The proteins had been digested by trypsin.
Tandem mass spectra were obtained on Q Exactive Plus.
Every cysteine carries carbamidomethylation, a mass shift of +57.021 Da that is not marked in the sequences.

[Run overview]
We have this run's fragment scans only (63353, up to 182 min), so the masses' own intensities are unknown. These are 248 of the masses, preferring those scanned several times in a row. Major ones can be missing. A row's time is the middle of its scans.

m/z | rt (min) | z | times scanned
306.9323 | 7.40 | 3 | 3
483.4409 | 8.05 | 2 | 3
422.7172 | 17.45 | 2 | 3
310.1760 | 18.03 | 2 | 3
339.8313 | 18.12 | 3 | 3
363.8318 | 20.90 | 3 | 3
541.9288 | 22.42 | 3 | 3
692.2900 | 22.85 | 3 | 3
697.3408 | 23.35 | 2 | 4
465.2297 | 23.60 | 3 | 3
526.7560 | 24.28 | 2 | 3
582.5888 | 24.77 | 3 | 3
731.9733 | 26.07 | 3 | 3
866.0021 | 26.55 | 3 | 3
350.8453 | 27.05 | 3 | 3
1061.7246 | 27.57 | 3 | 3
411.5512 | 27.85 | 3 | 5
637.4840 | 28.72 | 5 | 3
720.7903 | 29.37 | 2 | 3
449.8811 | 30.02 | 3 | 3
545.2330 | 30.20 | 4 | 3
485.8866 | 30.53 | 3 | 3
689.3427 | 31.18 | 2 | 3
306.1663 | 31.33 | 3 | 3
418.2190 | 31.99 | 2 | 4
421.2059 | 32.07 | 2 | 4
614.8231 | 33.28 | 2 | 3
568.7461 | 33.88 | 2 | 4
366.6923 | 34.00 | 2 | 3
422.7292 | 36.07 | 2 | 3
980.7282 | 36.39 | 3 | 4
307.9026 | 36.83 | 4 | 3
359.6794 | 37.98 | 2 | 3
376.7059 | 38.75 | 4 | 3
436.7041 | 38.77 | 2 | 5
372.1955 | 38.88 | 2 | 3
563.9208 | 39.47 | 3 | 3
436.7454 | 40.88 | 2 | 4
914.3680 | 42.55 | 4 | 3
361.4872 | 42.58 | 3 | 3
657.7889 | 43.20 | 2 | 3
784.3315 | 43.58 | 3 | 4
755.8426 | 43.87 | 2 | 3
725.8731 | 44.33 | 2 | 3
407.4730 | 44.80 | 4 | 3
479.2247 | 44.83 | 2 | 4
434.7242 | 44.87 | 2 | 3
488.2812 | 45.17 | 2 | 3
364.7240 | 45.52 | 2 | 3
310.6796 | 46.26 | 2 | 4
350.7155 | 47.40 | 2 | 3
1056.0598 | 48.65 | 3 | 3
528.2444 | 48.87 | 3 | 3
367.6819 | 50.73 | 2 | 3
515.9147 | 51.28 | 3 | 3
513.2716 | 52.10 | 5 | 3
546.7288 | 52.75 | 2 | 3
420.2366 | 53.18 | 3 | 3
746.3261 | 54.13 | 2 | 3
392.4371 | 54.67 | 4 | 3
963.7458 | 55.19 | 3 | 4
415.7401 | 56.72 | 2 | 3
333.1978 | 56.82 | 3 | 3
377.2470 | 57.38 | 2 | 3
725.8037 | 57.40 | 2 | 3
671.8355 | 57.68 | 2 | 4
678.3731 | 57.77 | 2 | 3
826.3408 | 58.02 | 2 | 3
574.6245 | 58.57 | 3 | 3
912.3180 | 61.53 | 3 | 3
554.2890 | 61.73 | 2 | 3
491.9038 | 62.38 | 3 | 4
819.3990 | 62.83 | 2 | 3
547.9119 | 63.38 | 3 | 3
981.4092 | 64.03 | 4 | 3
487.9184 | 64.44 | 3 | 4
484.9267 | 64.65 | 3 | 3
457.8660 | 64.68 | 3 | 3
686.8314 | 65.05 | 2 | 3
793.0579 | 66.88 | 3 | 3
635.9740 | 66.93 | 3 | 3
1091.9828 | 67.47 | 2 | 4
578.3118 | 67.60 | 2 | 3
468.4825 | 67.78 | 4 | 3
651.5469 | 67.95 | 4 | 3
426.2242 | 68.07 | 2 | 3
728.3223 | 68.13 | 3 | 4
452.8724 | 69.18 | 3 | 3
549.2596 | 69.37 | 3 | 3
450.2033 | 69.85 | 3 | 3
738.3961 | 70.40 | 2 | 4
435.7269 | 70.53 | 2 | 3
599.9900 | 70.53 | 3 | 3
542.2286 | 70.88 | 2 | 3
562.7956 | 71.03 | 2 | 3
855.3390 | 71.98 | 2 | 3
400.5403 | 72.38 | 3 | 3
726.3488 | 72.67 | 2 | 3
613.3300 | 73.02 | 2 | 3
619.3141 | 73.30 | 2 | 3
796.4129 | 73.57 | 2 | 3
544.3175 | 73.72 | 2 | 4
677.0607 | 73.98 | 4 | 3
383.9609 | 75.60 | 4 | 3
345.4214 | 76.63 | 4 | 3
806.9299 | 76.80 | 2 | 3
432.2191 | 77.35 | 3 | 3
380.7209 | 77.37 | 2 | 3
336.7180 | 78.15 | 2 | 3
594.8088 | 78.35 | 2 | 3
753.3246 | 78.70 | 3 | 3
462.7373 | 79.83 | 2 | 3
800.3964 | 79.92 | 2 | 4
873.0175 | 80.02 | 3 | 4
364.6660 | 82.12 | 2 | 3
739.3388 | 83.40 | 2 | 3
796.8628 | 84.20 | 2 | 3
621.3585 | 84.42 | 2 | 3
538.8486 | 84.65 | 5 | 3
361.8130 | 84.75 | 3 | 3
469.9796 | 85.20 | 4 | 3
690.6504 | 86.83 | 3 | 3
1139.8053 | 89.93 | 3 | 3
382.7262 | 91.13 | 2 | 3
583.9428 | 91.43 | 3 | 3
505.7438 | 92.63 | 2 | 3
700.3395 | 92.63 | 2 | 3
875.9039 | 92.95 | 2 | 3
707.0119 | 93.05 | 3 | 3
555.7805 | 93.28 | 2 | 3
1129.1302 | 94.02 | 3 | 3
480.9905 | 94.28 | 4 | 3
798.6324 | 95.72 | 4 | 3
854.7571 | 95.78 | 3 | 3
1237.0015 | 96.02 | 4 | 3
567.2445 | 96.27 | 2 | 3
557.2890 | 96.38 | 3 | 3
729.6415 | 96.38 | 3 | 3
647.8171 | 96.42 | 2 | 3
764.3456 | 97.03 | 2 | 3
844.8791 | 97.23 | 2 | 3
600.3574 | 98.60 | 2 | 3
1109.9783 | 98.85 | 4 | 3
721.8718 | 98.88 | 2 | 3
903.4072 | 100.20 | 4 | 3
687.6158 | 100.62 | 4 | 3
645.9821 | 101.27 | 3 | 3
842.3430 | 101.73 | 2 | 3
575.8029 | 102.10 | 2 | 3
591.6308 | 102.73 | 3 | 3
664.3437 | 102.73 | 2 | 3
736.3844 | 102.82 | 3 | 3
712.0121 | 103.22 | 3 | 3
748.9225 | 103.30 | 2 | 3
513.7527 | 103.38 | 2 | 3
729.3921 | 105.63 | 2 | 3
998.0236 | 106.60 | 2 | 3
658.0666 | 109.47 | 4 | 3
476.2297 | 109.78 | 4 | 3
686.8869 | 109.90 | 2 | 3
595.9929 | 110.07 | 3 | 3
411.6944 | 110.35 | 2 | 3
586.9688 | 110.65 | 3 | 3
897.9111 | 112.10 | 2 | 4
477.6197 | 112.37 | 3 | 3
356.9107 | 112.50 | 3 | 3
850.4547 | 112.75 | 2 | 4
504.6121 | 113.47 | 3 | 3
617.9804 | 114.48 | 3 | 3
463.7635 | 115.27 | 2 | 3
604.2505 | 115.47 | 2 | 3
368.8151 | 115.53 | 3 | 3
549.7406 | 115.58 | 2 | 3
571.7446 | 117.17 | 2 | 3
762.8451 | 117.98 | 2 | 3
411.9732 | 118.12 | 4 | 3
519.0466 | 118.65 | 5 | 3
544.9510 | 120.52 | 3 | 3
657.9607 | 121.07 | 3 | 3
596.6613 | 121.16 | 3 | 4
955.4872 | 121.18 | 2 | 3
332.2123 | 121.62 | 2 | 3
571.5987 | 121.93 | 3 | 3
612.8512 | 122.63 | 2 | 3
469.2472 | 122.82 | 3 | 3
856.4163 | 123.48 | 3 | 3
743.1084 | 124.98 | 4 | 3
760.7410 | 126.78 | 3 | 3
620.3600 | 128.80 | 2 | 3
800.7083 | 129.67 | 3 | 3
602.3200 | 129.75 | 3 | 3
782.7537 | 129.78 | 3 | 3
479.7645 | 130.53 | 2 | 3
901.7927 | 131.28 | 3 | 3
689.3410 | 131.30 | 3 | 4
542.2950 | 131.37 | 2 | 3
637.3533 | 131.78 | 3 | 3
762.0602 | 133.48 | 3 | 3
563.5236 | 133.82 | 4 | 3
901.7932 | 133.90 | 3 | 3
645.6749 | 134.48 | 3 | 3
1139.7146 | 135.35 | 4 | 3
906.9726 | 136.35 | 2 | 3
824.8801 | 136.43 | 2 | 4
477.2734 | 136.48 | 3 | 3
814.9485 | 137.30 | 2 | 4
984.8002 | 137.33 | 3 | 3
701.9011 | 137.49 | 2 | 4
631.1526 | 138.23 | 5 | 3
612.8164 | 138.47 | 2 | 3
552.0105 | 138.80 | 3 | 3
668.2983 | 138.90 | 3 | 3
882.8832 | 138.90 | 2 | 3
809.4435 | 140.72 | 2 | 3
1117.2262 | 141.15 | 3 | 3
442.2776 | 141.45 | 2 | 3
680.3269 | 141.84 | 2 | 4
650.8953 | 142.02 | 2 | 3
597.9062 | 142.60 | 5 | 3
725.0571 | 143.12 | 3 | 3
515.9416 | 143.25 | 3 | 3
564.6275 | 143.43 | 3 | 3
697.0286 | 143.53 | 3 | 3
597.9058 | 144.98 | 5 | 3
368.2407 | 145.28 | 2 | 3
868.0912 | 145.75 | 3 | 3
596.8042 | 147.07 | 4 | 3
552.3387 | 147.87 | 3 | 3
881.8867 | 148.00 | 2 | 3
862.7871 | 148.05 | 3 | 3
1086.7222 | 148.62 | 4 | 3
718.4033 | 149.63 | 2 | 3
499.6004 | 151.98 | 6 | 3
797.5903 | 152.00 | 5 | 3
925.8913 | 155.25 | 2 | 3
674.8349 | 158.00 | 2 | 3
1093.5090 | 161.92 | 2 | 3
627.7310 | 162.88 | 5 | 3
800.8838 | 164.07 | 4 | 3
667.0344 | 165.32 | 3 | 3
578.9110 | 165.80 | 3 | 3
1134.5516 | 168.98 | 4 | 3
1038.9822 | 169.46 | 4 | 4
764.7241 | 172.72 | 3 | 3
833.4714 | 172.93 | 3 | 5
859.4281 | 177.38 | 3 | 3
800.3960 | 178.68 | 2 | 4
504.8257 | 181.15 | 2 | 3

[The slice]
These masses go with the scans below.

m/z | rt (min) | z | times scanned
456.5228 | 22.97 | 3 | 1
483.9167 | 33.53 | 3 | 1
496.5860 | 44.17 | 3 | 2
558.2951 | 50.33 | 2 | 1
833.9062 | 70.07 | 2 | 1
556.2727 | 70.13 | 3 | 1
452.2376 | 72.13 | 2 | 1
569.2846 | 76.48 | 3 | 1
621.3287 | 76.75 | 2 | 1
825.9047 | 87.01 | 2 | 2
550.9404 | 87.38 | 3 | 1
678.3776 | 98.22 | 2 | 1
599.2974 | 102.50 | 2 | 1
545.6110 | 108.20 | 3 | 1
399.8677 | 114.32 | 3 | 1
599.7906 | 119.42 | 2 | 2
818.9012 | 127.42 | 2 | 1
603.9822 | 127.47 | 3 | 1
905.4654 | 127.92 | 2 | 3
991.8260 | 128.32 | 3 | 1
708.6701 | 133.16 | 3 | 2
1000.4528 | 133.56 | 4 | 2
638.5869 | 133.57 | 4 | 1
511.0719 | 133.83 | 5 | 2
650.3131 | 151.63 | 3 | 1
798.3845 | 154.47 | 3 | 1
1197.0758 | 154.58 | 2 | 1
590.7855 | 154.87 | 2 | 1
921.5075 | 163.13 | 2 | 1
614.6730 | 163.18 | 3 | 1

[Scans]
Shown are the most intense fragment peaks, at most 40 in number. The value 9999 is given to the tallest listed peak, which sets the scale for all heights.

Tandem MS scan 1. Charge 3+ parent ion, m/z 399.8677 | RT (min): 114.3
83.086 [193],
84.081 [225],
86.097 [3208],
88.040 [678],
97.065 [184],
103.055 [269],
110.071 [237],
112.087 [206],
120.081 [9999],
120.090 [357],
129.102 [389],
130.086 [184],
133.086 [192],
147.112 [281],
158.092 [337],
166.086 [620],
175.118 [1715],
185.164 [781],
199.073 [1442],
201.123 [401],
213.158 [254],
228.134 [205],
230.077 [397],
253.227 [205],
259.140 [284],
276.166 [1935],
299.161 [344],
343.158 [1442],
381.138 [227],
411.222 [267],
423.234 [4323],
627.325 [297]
Assignment: LNDIDGFFTR [99%]
Peaks accounted for: immonium L/I (86.097), immonium D (88.040), immonium R-NH3 (112.087), immonium F (120.081), y1-NH3 (158.092), y1 (175.118), b2 (228.134), int ND (230.077), y2-NH3 (259.140), y2 (276.166), b3 (343.158), y3 (423.234), y5 (627.325)

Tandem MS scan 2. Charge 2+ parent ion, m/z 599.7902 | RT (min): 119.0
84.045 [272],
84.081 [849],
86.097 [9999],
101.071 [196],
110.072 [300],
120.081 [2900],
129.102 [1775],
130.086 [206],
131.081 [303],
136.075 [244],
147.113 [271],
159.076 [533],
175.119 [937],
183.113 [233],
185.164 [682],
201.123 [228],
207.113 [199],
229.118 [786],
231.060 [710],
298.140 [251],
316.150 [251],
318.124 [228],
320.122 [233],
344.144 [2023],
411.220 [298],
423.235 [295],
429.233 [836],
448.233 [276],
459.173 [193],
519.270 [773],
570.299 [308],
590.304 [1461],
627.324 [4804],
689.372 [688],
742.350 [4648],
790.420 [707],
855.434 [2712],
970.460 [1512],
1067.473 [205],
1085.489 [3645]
Relative to scan 1, the neutral mass is about 0.98 Da heavier. Shared peaks include that scan's y1, y3 and y5. Shifted by that mass: that scan's b2 to 229.118, b3 to 344.144.
Assignment: LN(deam)DIDGFFTR [99%]
Peaks accounted for: immonium L/I (86.097), immonium F (120.081), y1 (175.119), a2 (201.123), b2 (229.118), int N(deam)D (231.060), a3 (316.150), int DGF (320.122), b3 (344.144), y3 (423.235), int N(deam)DID (459.173), y4 (570.299), y5 (627.324), y6 (742.350), y7 (855.434), y8 (970.460), y9-H2O (1067.473), y9 (1085.489)

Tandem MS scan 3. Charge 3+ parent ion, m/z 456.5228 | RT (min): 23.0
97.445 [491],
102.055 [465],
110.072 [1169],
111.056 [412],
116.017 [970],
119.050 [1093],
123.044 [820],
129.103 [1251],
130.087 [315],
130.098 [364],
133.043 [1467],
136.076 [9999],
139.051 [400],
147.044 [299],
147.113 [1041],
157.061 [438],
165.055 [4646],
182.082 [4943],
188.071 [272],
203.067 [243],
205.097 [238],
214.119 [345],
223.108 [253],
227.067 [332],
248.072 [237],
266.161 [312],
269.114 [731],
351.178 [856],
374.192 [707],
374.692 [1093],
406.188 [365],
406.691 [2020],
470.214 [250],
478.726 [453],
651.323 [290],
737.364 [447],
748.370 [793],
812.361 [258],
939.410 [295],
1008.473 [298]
Assignment: VNHKEEDSCSY [99%]
Peaks accounted for: immonium E (102.055), immonium H (110.072), immonium C(cam) (133.043), immonium Y (136.076), y1 (182.082), int DS (203.067), b2 (214.119), int SC (248.072), int HK (266.161), y2 (269.114), b3 (351.178), b8++ (470.214), b6 (737.364), b8 (939.410)

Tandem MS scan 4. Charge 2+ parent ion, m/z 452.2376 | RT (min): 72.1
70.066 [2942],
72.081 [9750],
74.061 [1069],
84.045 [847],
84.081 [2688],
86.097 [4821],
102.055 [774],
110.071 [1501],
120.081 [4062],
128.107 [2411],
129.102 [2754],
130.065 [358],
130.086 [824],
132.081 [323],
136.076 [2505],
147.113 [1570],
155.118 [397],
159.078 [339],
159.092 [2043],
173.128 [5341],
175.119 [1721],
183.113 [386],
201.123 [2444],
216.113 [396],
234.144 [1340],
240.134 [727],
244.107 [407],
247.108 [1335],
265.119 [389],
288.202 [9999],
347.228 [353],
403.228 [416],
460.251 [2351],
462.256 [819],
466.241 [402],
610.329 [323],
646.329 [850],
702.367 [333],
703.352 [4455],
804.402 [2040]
Assignment: VTGWGN(deam)LR [99%]
Peaks accounted for: immonium V (72.081), immonium T (74.061), immonium L/I (86.097), int TG (159.078), immonium W (159.092), a2 (173.128), y1 (175.119), b2-H2O (183.113), b2 (201.123), int GW-CO (216.113), b3-H2O (240.134), int GW (244.107), y2 (288.202), y3 (403.228), y4 (460.251), y5 (646.329), y6 (703.352), y7 (804.402)

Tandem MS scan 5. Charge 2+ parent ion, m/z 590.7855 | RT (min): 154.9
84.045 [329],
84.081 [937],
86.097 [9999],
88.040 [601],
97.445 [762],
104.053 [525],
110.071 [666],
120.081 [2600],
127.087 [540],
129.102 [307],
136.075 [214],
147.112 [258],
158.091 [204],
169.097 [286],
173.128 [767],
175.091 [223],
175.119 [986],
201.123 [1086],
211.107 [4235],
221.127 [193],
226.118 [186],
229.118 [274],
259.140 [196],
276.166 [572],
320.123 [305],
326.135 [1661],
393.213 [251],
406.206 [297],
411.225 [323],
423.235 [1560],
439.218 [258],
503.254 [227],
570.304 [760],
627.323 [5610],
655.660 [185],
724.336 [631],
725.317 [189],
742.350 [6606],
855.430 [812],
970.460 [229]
Against scan 1, the neutral mass is about 17.02 Da lighter. Shared peaks include that scan's y1, y2, y3 and y5. Moved by the same mass: that scan's b2 to 211.107, b3 to 326.135.
Assignment: LN(-nh3)DIDGFFTR [75%]; or none of these [25%]
Peaks accounted for: immonium L/I (86.097), immonium D (88.040), immonium F (120.081), y1-NH3 (158.091), y1 (175.119), int DI-CO (201.123), b2 (211.107), int DI (229.118), y2-NH3 (259.140), y2 (276.166), int DGF (320.123), b3 (326.135), y3-NH3 (406.206), a4 (411.225), y3 (423.235), b4 (439.218), y4 (570.304), y5 (627.323), y6-H2O (724.336), y6-NH3 (725.317), y6 (742.350), y7 (855.430), y8 (970.460)

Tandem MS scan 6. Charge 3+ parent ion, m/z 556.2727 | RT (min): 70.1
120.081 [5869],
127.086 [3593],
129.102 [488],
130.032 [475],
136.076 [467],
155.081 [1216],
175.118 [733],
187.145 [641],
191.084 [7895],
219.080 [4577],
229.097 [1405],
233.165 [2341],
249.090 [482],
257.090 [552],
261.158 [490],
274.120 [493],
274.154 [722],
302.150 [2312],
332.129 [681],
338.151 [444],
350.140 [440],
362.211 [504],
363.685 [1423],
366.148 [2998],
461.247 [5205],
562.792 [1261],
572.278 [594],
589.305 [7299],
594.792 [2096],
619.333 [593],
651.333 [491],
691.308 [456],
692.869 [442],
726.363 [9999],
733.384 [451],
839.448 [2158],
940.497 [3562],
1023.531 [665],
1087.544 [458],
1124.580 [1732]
Assignment: M(ox)AFLTM(ox)TLHQGGATR [99%]
Peaks accounted for: immonium F (120.081), b2-CH4SO (155.081), y1 (175.118), a2 (191.084), b2 (219.080), int FL-CO (233.165), int TM(ox) (249.090), int FL (261.158), b3-CH4SO (302.150), int TM(ox)T-H2O (332.129), a3 (338.151), int TM(ox)T (350.140), y7++ (363.685), b3 (366.148), y5 (461.247), y11-CH4SO++ (562.792), y6-NH3 (572.278), y6 (589.305), y11++ (594.792), y12-CH4SO++ (619.333), y12++ (651.333), y7 (726.363), y8 (839.448), y9 (940.497), y10-CH4SO (1023.531), y11-CH4SO (1124.580)

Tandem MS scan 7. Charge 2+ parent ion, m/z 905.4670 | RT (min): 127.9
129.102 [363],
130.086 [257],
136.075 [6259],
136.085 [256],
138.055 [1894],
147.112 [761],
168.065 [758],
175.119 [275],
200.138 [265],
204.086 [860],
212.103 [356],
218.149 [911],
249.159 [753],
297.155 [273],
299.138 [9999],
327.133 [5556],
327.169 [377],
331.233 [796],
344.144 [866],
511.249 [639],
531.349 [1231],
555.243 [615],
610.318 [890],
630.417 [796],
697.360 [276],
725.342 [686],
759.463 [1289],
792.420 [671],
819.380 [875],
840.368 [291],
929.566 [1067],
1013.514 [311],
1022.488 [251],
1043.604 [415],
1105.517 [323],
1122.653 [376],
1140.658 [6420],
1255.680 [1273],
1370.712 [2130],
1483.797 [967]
Assignment: YYIDDPNGLEVSIIAK [99%]
Peaks accounted for: y1-H2O (129.102), y1-NH3 (130.086), immonium Y (136.075), y1 (147.112), y2-H2O (200.138), int PN (212.103), y2 (218.149), a2 (299.138), b2 (327.133), y3 (331.233), int IDD (344.144), int PNGLE (511.249), y5 (531.349), b4 (555.243), int PNGLEV (610.318), y6 (630.417), y7 (759.463), y9 (929.566), y10 (1043.604), y11-H2O (1122.653), y11 (1140.658), y12 (1255.680), y13 (1370.712), y14 (1483.797)

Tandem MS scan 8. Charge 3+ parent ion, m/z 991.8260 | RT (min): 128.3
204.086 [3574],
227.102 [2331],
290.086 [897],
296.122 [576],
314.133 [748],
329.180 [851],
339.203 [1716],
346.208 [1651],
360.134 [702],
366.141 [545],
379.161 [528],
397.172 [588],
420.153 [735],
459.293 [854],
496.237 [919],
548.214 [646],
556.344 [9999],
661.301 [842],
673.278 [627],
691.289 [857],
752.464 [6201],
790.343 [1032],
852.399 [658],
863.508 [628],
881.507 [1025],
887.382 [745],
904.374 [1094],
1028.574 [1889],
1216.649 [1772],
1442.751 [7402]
Assignment: not identified

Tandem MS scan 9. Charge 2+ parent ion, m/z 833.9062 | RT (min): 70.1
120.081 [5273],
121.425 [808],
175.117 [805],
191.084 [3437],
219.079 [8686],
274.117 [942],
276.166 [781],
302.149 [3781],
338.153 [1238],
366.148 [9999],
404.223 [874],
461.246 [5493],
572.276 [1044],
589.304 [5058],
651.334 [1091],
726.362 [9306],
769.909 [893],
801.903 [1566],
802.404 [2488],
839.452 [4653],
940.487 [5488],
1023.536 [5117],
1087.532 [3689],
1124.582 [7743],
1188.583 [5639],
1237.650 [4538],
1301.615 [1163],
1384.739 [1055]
Same neutral mass as scan 6, at another charge and at about the same time. Shared peaks include that scan's b3, y1, y5, y6, y7, y8, y9 and y12++.
Assignment: M(ox)AFLTM(ox)TLHQGGATR [99%]
Peaks accounted for: immonium F (120.081), y1 (175.117), a2 (191.084), b2 (219.079), y2 (276.166), b3-CH4SO (302.149), a3 (338.153), b3 (366.148), y4 (404.223), y5 (461.246), y6-NH3 (572.276), y6 (589.304), y12++ (651.334), y7 (726.362), p-CH4SO++ (801.903), p-CH4SO++ isotope (802.404), y8 (839.452), y9 (940.487), y10-CH4SO (1023.536), y10 (1087.532), y11-CH4SO (1124.582), y11 (1188.583), y13-CH4SO (1384.739)

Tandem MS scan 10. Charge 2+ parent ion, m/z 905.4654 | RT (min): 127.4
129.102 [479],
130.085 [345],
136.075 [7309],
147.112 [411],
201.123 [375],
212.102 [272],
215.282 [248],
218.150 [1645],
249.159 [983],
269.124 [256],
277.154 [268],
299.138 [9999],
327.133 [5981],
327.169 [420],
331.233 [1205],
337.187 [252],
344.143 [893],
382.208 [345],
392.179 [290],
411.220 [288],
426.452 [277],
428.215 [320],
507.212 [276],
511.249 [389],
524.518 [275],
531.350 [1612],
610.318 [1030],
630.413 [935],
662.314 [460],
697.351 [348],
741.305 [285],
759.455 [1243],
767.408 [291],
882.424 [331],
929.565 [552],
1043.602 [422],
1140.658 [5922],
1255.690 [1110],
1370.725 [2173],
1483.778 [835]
The same precursor as scan 7. Shared peaks include that scan's y6, y7, y9, y10, y11, y12, y13 and y14.
Assignment: YYIDDPNGLEVSIIAK [99%]
Peaks accounted for: y1-H2O (129.102), y1-NH3 (130.085), immonium Y (136.075), y1 (147.112), y2-NH3 (201.123), int PN (212.102), y2 (218.150), int YI-CO (249.159), int PNG (269.124), int YI (277.154), a2 (299.138), b2 (327.133), y3 (331.233), int IDD (344.143), int PNGL (382.208), int YID (392.179), int PNGLE (511.249), y5 (531.350), int PNGLEV (610.318), y6 (630.413), y7 (759.455), y9 (929.565), y10 (1043.602), y11 (1140.658), y12 (1255.690), y13 (1370.725), y14 (1483.778)

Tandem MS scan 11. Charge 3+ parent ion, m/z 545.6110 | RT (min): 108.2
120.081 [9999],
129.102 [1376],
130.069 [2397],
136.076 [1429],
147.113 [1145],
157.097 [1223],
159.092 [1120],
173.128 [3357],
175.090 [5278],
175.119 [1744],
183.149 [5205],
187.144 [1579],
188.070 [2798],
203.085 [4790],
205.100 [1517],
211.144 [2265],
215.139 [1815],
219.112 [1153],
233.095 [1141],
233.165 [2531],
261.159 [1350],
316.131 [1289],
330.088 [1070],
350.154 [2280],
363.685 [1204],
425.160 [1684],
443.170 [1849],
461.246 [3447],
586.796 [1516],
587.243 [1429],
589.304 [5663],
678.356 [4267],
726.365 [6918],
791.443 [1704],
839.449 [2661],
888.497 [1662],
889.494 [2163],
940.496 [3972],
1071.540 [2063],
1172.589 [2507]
Against scan 6, this peptide measures about 31.99 Da lighter. The peaks in common include that scan's y1, y5, y6, y7, y7++, y8 and y9.
Assignment: MAFLTMTLHQGGATR [99%]
Peaks accounted for: immonium F (120.081), a2 (175.090), y1 (175.119), int LT-CO (187.144), b2 (203.085), int TM-CO (205.100), int LT (215.139), int AF (219.112), int TM (233.095), int FL-CO (233.165), int FL (261.159), b3 (350.154), y7++ (363.685), y5 (461.246), y11++ (586.796), y6 (589.304), y7 (726.365), y8 (839.449), y9 (940.496), y10 (1071.540), y11 (1172.589)

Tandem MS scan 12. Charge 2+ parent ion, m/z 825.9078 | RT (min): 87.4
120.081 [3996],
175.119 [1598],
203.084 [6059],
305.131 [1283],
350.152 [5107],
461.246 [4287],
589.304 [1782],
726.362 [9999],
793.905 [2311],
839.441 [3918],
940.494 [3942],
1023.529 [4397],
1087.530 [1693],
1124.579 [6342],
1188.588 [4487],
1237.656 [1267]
Against scan 6, the neutral mass is about 16.00 Da lighter. Shared peaks include that scan's y1, y5, y6, y7, y8 and y9. Moved by the same mass: scan 6's b2 to 203.084, b3 to 350.152.
Assignment: MAFLTM(ox)TLHQGGATR [99%]
Peaks accounted for: immonium F (120.081), y1 (175.119), b2 (203.084), b3 (350.152), y5 (461.246), y6 (589.304), y7 (726.362), p-CH4SO++ (793.905), y8 (839.441), y9 (940.494), y10-CH4SO (1023.529), y10 (1087.530), y11-CH4SO (1124.579), y11 (1188.588), y12-CH4SO (1237.656)

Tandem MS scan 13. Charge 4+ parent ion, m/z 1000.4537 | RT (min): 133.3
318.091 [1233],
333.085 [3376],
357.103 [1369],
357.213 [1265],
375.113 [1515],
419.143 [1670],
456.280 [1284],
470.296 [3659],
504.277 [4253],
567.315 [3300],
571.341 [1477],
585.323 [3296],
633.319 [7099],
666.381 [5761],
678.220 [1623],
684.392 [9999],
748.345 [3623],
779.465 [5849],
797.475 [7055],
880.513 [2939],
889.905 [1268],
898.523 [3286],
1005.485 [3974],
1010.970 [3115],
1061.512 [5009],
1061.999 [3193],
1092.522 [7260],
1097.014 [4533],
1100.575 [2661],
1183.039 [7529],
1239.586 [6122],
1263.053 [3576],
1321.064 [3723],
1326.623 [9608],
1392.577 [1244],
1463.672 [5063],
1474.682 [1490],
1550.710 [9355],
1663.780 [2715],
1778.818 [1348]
Assignment: EVVKEVITSDDGSDCGDATELDISHSFSGSLDELSER [99%]
Peaks accounted for: int SDD (318.091), int DCG (333.085), int VKE (357.213), int SDDG (375.113), int TSDD (419.143), b4 (456.280), int KEVI (470.296), y4 (504.277), b5-H2O (567.315), b5 (585.323), y5 (633.319), b6-H2O (666.381), b6 (684.392), y6 (748.345), b7-H2O (779.465), b7 (797.475), b8-H2O (880.513), y16++ (889.905), b8 (898.523), y9 (1005.485), y18++ (1010.970), y19++ (1061.512), y10 (1092.522), y20++ (1097.014), b10 (1100.575), y22++ (1183.039), y11 (1239.586), y23++ (1263.053), y12 (1326.623), y26++ (1392.577), y13 (1463.672), b14 (1474.682), y14 (1550.710), y15 (1663.780), y16 (1778.818)

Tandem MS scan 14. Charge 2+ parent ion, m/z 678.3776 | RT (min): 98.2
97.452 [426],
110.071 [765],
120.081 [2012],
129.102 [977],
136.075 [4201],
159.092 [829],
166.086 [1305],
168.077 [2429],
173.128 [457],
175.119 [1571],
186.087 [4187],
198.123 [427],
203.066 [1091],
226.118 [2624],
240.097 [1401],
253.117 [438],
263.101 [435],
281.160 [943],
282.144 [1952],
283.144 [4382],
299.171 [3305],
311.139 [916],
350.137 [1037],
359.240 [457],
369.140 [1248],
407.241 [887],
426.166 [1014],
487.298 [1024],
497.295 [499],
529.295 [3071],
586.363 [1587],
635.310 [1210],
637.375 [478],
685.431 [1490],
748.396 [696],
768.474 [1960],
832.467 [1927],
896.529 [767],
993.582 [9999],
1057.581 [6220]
Assignment: QGIPQM(ox)VVQAIR [99%]
Peaks accounted for: b2-H2O (168.077), y1 (175.119), b2 (186.087), int PQ-CO (198.123), int PQ (226.118), b3-H2O (281.160), b3-NH3 (282.144), b3 (299.171), y3 (359.240), y4 (487.298), y9-CH4SO++ (497.295), y9++ (529.295), y5 (586.363), y6 (685.431), y7-CH4SO (768.474), y7 (832.467), y8-CH4SO (896.529), y9-CH4SO (993.582), y9 (1057.581)

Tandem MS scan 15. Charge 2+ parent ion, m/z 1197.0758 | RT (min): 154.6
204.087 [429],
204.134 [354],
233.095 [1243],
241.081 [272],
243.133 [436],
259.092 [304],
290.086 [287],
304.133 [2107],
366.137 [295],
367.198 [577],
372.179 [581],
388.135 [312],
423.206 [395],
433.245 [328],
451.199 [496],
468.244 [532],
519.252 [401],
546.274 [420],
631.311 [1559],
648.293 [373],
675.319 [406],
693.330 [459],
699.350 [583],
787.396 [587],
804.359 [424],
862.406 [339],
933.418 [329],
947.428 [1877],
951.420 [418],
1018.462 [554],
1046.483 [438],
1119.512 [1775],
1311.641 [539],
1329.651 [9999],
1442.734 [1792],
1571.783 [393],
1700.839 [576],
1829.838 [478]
Assignment: TMAFLEEELPITACGVYTYGK [99%]
Peaks accounted for: y2 (204.134), b2 (233.095), int EE-H2O (241.081), int LE (243.133), int EE (259.092), b3 (304.133), y3 (367.198), int LEE (372.179), int EEE (388.135), a4 (423.206), b4 (451.199), y4 (468.244), b5-H2O (546.274), y5 (631.311), b6-H2O (675.319), b6 (693.330), y7 (787.396), b7-H2O (804.359), b8-H2O (933.418), y8 (947.428), b8 (951.420), y9 (1018.462), b9-H2O (1046.483), y10 (1119.512), y12-H2O (1311.641), y12 (1329.651), y13 (1442.734), y14 (1571.783), y15 (1700.839), y16 (1829.838)

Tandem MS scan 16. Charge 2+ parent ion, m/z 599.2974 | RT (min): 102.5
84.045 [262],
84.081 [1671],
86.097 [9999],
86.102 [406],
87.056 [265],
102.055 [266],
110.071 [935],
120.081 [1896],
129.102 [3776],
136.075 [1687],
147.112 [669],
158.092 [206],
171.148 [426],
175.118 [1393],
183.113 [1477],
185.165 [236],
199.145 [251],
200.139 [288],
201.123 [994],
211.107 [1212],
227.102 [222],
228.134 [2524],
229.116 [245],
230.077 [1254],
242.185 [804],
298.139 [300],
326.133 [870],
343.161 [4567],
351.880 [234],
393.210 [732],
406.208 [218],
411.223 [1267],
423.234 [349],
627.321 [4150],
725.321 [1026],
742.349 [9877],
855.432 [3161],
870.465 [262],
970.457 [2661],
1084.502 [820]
Same neutral mass as scan 1, at another charge, but 12 min earlier. Shared peaks include scan 1's b2, b3, y1, y3 and y5.
Assignment: LNDIDGFFTR [99%]
Peaks accounted for: immonium L/I (86.097), immonium N (87.056), immonium F (120.081), y1-NH3 (158.092), y1 (175.118), a2 (200.139), int DI-CO (201.123), b2-NH3 (211.107), b2 (228.134), int DI (229.116), int ND (230.077), b3-NH3 (326.133), b3 (343.161), y3-NH3 (406.208), y3 (423.234), y5 (627.321), y6-NH3 (725.321), y6 (742.349), y7 (855.432), y8 (970.457), y9 (1084.502)

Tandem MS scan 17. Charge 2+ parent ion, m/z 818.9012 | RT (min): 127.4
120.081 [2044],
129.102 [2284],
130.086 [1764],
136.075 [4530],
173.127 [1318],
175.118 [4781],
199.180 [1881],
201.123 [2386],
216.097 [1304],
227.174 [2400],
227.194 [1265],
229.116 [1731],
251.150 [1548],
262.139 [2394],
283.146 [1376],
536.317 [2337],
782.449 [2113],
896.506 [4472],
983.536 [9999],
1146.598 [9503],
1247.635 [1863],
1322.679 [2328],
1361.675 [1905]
Assignment: SSTNTYSNFVTFIR [99%]
Peaks accounted for: immonium F (120.081), immonium Y (136.075), int VT-CO (173.127), y1 (175.118), int VT (201.123), int TN (216.097), y4 (536.317), y6 (782.449), y7 (896.506), y8 (983.536), y9 (1146.598), y10 (1247.635), y11 (1361.675)

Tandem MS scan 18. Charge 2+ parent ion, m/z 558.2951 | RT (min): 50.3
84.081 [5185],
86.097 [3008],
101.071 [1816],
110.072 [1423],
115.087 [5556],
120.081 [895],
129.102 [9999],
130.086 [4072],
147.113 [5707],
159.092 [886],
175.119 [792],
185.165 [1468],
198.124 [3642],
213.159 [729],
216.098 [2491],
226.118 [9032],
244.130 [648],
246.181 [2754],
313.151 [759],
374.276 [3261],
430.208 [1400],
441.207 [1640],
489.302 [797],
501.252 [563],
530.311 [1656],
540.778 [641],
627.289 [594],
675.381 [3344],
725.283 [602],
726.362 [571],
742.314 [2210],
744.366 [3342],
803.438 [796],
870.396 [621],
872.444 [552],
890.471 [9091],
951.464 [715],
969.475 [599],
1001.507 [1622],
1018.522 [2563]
Assignment: PQSQWDKVK [99%]
Peaks accounted for: immonium K-NH3 (84.081), immonium Q (101.071), y1-H2O (129.102), y1-NH3 (130.086), y1 (147.113), immonium W (159.092), a2 (198.124), int QS (216.098), b2 (226.118), int DK (244.130), y2 (246.181), b3 (313.151), y3 (374.276), int WDK (430.208), b4 (441.207), y4 (489.302), y8-NH3++ (501.252), b5 (627.289), y5 (675.381), b6-NH3 (725.283), b6 (742.314), y6 (803.438), y7 (890.471), b8-H2O (951.464), b8 (969.475), y8-NH3 (1001.507), y8 (1018.522)

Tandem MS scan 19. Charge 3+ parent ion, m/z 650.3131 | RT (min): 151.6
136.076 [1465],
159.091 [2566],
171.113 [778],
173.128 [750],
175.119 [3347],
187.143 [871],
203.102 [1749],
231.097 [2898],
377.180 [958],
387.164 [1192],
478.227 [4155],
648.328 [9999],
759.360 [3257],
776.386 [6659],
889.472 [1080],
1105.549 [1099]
Assignment: TELNEAWDTLQGLTSDR [99%]
Peaks accounted for: immonium W (159.091), int GL (171.113), y1 (175.119), a2 (203.102), b2 (231.097), y3 (377.180), int EAW (387.164), y4 (478.227), y6 (648.328), y7-NH3 (759.360), y7 (776.386), y8 (889.472), y10 (1105.549)

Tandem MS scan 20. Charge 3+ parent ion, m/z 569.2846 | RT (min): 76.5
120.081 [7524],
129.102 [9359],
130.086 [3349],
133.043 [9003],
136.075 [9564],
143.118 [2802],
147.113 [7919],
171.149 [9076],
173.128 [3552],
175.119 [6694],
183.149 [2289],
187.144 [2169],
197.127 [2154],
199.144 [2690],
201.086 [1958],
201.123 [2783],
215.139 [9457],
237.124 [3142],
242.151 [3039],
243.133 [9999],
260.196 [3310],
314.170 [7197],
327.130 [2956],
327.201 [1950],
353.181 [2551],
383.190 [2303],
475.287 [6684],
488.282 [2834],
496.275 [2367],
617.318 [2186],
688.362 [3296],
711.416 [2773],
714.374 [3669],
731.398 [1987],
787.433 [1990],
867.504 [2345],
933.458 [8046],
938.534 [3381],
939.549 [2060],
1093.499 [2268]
Assignment: LEAVSLCSDQQSQLK [99%]
Peaks accounted for: y1-H2O (129.102), y1-NH3 (130.086), immonium C(cam) (133.043), y1 (147.113), a2 (215.139), b2 (243.133), y2 (260.196), b3 (314.170), y4 (475.287), y6-NH3 (714.374), y6 (731.398), y8 (933.458), y9 (1093.499)

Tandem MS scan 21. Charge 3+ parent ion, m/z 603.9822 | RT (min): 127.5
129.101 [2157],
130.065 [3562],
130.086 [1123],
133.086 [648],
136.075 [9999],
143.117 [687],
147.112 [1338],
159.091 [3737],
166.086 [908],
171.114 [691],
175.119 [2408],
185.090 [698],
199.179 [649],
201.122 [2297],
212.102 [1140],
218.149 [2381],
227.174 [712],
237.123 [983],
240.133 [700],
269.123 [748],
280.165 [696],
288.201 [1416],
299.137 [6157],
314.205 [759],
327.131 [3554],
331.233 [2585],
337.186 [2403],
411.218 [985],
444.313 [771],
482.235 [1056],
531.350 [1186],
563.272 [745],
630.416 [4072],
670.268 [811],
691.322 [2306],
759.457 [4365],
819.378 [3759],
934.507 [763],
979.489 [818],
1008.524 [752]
The same neutral mass as scan 7, in a different charge state and at about the same time. Recurring here: scan 7's b2, y1, y2, y3, y5, y6 and y7.
Assignment: YYIDDPNGLEVSIIAK [99%]
Peaks accounted for: y1-H2O (129.101), y1-NH3 (130.086), immonium Y (136.075), int GL-CO (143.117), y1 (147.112), int GL (171.114), int II-CO (199.179), y2-NH3 (201.122), int PN (212.102), y2 (218.149), int II (227.174), int PNG (269.123), a2 (299.137), y3-NH3 (314.205), b2 (327.131), y3 (331.233), y4 (444.313), y5 (531.350), y6 (630.416), b5 (670.268), y7 (759.457)

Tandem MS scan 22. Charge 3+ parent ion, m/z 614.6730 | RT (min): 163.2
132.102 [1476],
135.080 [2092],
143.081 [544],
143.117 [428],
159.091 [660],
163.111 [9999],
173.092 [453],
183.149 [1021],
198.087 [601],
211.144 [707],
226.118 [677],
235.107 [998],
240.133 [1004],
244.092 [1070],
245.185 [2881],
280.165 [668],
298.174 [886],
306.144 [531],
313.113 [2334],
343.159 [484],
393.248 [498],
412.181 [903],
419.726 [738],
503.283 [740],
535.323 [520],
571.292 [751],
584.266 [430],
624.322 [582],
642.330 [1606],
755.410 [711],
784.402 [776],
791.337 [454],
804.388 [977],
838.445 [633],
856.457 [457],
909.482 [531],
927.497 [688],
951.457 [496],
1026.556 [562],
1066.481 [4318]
Assignment: AAPLSLCALTAVDQSVLL [90%]
Peaks accounted for: y1 (132.102), b2 (143.081), b3 (240.133), y2 (245.185), b6-H2O (535.323), b8 (784.402)

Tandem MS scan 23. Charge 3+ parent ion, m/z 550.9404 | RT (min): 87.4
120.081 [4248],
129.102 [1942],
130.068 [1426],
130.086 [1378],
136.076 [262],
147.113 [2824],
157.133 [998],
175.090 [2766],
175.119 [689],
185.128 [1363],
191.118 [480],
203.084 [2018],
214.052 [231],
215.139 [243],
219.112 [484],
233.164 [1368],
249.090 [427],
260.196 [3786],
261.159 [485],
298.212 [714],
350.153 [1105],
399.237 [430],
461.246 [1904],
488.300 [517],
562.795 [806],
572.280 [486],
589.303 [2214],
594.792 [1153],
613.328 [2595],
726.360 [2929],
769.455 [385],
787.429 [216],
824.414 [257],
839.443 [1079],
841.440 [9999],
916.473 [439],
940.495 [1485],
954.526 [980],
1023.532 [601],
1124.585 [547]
Same neutral mass as scan 12, in a different charge state and at about the same time. The peaks in common include scan 12's b2, b3, y1, y5, y6, y7, y8 and y9.
Assignment: MAFLTM(ox)TLHQGGATR [99%]
Peaks accounted for: immonium F (120.081), a2 (175.090), y1 (175.119), b2 (203.084), b3 (350.153), y5 (461.246), y11-CH4SO++ (562.795), y6-NH3 (572.280), y6 (589.303), y11++ (594.792), y7 (726.360), y8 (839.443), y9 (940.495), y10-CH4SO (1023.532), y11-CH4SO (1124.585)

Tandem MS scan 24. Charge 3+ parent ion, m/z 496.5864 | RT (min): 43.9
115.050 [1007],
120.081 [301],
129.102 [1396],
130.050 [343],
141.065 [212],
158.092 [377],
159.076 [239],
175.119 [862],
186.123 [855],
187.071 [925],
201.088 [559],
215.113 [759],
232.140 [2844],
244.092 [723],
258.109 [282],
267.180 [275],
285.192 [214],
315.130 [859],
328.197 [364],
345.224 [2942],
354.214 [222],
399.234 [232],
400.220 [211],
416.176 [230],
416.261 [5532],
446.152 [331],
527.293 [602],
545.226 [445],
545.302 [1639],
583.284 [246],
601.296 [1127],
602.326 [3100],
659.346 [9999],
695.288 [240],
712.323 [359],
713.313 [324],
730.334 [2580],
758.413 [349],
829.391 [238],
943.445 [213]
Assignment: GKVNSDEVGGEALGR [99%]
Peaks accounted for: int GG (115.050), y1-NH3 (158.092), int GE-CO (159.076), y1 (175.119), b2 (186.123), int GE (187.071), int EA (201.088), y2-NH3 (215.113), y2 (232.140), int GGE (244.092), int GEA (258.109), b3-H2O (267.180), b3 (285.192), int GGEA (315.130), y3-NH3 (328.197), y3 (345.224), b4 (399.234), int VNSD (416.176), y4 (416.261), int NSDE (446.152), y5-H2O (527.293), y5 (545.302), b6-H2O (583.284), b6 (601.296), y6 (602.326), y7 (659.346), b7-H2O (712.323), b7-NH3 (713.313), b7 (730.334), y8 (758.413), b10 (943.445)

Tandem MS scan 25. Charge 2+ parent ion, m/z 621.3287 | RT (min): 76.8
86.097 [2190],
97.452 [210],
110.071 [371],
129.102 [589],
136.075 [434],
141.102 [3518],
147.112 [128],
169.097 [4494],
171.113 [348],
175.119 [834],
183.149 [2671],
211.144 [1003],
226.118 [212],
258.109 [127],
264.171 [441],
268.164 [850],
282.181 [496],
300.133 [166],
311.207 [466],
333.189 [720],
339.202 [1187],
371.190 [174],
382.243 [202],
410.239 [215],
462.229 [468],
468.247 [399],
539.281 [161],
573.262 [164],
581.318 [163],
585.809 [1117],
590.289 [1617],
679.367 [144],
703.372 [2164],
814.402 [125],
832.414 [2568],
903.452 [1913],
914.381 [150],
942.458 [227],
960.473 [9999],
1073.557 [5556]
Assignment: APLGAELQESAR [99%]
Peaks accounted for: immonium L/I (86.097), a2 (141.102), b2 (169.097), int LG (171.113), y1 (175.119), int PL-CO (183.149), int PL (211.144), int QE (258.109), b3-H2O (264.171), int PLG (268.164), b3 (282.181), a4 (311.207), y3 (333.189), b4 (339.202), int ELQ (371.190), a5 (382.243), b5 (410.239), y4 (462.229), int PLGAE (468.247), b6 (539.281), y5-NH3 (573.262), y11++ (585.809), y5 (590.289), y6 (703.372), y7-H2O (814.402), y7 (832.414), y8 (903.452), y9-H2O (942.458), y9 (960.473), y10 (1073.557)

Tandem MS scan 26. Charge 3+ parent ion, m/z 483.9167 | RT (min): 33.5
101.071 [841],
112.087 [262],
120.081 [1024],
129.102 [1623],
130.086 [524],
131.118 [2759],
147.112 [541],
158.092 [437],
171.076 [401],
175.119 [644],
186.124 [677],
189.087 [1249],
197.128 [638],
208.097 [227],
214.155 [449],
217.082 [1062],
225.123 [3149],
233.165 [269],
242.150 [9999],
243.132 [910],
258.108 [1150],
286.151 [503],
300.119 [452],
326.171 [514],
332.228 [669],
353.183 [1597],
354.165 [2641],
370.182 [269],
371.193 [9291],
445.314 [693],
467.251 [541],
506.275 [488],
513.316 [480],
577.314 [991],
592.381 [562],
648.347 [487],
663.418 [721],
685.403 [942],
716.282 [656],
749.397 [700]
Assignment: KEDNNDAAFIGKK [90%]
Peaks accounted for: immonium F (120.081), y1-H2O (129.102), y1-NH3 (130.086), y1 (147.112), y3 (332.228), y4 (445.314), y5 (592.381), y6 (663.418), b6 (716.282)

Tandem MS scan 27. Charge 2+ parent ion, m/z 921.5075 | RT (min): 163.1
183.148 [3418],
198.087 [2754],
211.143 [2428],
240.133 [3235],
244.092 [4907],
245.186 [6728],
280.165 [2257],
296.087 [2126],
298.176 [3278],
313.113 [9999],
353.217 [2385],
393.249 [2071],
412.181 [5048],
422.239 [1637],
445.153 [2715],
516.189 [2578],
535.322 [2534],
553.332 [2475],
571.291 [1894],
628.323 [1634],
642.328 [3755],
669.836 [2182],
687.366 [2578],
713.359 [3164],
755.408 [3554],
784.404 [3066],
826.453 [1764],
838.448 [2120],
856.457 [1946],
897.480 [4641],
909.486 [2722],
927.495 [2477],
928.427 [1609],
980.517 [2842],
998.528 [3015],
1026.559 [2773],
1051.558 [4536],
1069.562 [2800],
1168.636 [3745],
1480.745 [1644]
Same neutral mass as scan 22, at another charge and at about the same time. Shared peaks include scan 22's b3, b8 and y2.
Assignment: AAPLSLCALTAVDQSVLL [99%]
Peaks accounted for: int PL-CO (183.148), int PL (211.143), b3 (240.133), int DQ (244.092), y2 (245.186), int PLS-H2O (280.165), int PLS (298.176), b4 (353.217), b5-H2O (422.239), b6-H2O (535.322), b6 (553.332), int PLSLC (571.291), int PLSLCA (642.328), b7 (713.359), b8 (784.404), y8-H2O (826.453), b9 (897.480), b10-H2O (980.517), b10 (998.528), b11-H2O (1051.558), b11 (1069.562), b12 (1168.636), b15-H2O (1480.745)

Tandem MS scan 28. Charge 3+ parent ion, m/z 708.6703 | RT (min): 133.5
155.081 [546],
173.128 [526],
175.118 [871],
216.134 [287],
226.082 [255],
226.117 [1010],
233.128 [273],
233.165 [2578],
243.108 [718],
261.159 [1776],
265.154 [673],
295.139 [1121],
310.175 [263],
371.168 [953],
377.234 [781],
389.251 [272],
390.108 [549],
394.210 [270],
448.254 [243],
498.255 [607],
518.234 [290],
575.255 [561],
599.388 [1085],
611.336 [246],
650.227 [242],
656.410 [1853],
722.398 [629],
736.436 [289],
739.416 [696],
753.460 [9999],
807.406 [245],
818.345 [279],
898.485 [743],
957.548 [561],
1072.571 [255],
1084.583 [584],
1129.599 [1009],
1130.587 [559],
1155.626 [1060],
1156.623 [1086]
Assignment: NQQFGPYCGDGFPGPLTIR [99%]
Peaks accounted for: int GP (155.081), y1 (175.118), b2-NH3 (226.082), b2 (243.108), b3 (371.168), y7++ (377.234), y3 (389.251), int CGDG (390.108), b4 (518.234), b5 (575.255), y5 (599.388), int PYCGDG (650.227), y6 (656.410), y7-NH3 (736.436), y7 (753.460), b7-NH3 (818.345), y9 (957.548), y10 (1072.571), y11 (1129.599)

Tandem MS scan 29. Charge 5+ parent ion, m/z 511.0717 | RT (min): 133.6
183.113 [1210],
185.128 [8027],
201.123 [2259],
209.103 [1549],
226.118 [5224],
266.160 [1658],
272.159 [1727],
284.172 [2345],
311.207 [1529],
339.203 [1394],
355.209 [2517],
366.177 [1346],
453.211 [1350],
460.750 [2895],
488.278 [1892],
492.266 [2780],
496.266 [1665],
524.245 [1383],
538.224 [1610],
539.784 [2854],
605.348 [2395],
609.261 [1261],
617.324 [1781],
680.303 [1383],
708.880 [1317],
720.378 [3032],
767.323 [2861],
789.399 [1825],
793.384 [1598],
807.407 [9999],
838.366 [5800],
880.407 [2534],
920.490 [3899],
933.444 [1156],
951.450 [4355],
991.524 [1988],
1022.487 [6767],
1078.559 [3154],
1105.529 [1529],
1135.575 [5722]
Assignment: ALASAAGHLDDLPGALSALSDLHAHK [90%]
Peaks accounted for: int LS-H2O (183.113), b2 (185.128), int LS (201.123), int HA (209.103), int PGA (226.118), y2-H2O (266.160), int LAS (272.159), y2 (284.172), int LPGA (339.203), y3 (355.209), int HLD (366.177), int SDLH (453.211), y8++ (460.750), y4 (492.266), y9++ (496.266), y10++ (539.784), y5 (605.348), y14++ (708.880), y6 (720.378), y7-H2O (789.399), y7 (807.407), y8 (920.490), y9 (991.524), b11 (1022.487), y10 (1078.559), b12 (1135.575)

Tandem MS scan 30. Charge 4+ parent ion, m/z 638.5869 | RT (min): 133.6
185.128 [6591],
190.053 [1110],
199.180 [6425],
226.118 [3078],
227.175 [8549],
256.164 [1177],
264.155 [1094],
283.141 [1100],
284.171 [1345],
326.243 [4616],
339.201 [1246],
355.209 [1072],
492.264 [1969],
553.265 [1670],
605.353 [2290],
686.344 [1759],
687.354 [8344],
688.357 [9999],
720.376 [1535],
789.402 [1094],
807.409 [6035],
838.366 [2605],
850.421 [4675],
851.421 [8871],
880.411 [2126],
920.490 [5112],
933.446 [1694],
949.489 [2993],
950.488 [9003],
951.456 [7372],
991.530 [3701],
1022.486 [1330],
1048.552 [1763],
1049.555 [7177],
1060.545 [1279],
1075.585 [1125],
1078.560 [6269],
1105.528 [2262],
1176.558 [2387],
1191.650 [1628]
Same neutral mass as scan 29, in a different charge state and at about the same time. Recurring here: that scan's y3, y4, y5, y6, y7, y8, y9 and y10.
Assignment: ALASAAGHLDDLPGALSALSDLHAHK [99%]
Peaks accounted for: b2 (185.128), int PGA (226.118), b3 (256.164), y2 (284.171), int LPGA (339.201), y3 (355.209), y4 (492.264), y5 (605.353), y6 (720.376), y7-H2O (789.402), y7 (807.409), y8 (920.490), y9 (991.530), b11 (1022.486), y10-H2O (1060.545), y10 (1078.560), y11 (1191.650)

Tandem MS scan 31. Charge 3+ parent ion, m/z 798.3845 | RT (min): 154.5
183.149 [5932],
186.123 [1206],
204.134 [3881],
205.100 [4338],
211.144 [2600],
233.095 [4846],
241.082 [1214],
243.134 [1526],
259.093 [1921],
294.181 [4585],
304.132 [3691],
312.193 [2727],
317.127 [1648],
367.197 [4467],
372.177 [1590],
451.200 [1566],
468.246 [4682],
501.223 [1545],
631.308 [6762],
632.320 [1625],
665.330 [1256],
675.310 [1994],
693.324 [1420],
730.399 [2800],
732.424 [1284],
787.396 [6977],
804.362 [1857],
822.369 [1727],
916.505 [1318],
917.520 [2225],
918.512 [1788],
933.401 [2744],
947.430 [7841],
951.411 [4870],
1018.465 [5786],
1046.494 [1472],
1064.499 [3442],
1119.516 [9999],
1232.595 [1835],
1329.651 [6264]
The same neutral mass as scan 15, at another charge and at about the same time. The peaks in common include scan 15's y3, y4, y5, y7, y8, y9, y10 and y12.
Assignment: TMAFLEEELPITACGVYTYGK [99%]
Peaks accounted for: int LP-CO (183.149), y2-H2O (186.123), y2 (204.134), a2 (205.100), int LP (211.144), b2 (233.095), int EE-H2O (241.082), int LE (243.134), int EE (259.093), int PIT-H2O (294.181), b3 (304.132), int PIT (312.193), int CGV (317.127), y3 (367.197), int LEE (372.177), b4 (451.200), y4 (468.246), y9-NH3++ (501.223), y5 (631.308), y12++ (665.330), b6-H2O (675.310), b6 (693.324), y7 (787.396), b7-H2O (804.362), b7 (822.369), b8-H2O (933.401), y8 (947.430), b8 (951.411), y9 (1018.465), b9-H2O (1046.494), b9 (1064.499), y10 (1119.516), y11 (1232.595), y12 (1329.651)

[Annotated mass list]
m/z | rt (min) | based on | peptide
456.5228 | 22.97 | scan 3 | VNHKEEDSCSY
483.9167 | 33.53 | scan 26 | KEDNNDAAFIGKK
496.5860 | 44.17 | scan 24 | GKVNSDEVGGEALGR
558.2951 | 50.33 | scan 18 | PQSQWDKVK
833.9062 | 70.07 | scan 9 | M(ox)AFLTM(ox)TLHQGGATR
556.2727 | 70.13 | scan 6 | M(ox)AFLTM(ox)TLHQGGATR
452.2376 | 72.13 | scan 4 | VTGWGN(deam)LR
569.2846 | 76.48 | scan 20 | LEAVSLCSDQQSQLK
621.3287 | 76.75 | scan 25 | APLGAELQESAR
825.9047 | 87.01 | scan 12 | MAFLTM(ox)TLHQGGATR
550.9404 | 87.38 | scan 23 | MAFLTM(ox)TLHQGGATR
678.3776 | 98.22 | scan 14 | QGIPQM(ox)VVQAIR
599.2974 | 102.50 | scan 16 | LNDIDGFFTR
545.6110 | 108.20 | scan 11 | MAFLTMTLHQGGATR
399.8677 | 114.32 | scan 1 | LNDIDGFFTR
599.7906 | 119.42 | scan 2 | LN(deam)DIDGFFTR
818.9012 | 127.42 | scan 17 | SSTNTYSNFVTFIR
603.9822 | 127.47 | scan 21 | YYIDDPNGLEVSIIAK
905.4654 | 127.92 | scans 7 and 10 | YYIDDPNGLEVSIIAK
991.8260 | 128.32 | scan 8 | unassigned
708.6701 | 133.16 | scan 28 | NQQFGPYCGDGFPGPLTIR
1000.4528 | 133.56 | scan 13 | EVVKEVITSDDGSDCGDATELDISHSFSGSLDELSER
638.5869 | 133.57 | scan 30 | ALASAAGHLDDLPGALSALSDLHAHK
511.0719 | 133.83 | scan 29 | ALASAAGHLDDLPGALSALSDLHAHK
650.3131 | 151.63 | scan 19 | TELNEAWDTLQGLTSDR
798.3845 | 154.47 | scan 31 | TMAFLEEELPITACGVYTYGK
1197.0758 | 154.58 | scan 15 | TMAFLEEELPITACGVYTYGK
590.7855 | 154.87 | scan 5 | LN(-nh3)DIDGFFTR (uncertain)
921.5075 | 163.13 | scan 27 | AAPLSLCALTAVDQSVLL
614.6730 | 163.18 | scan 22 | AAPLSLCALTAVDQSVLL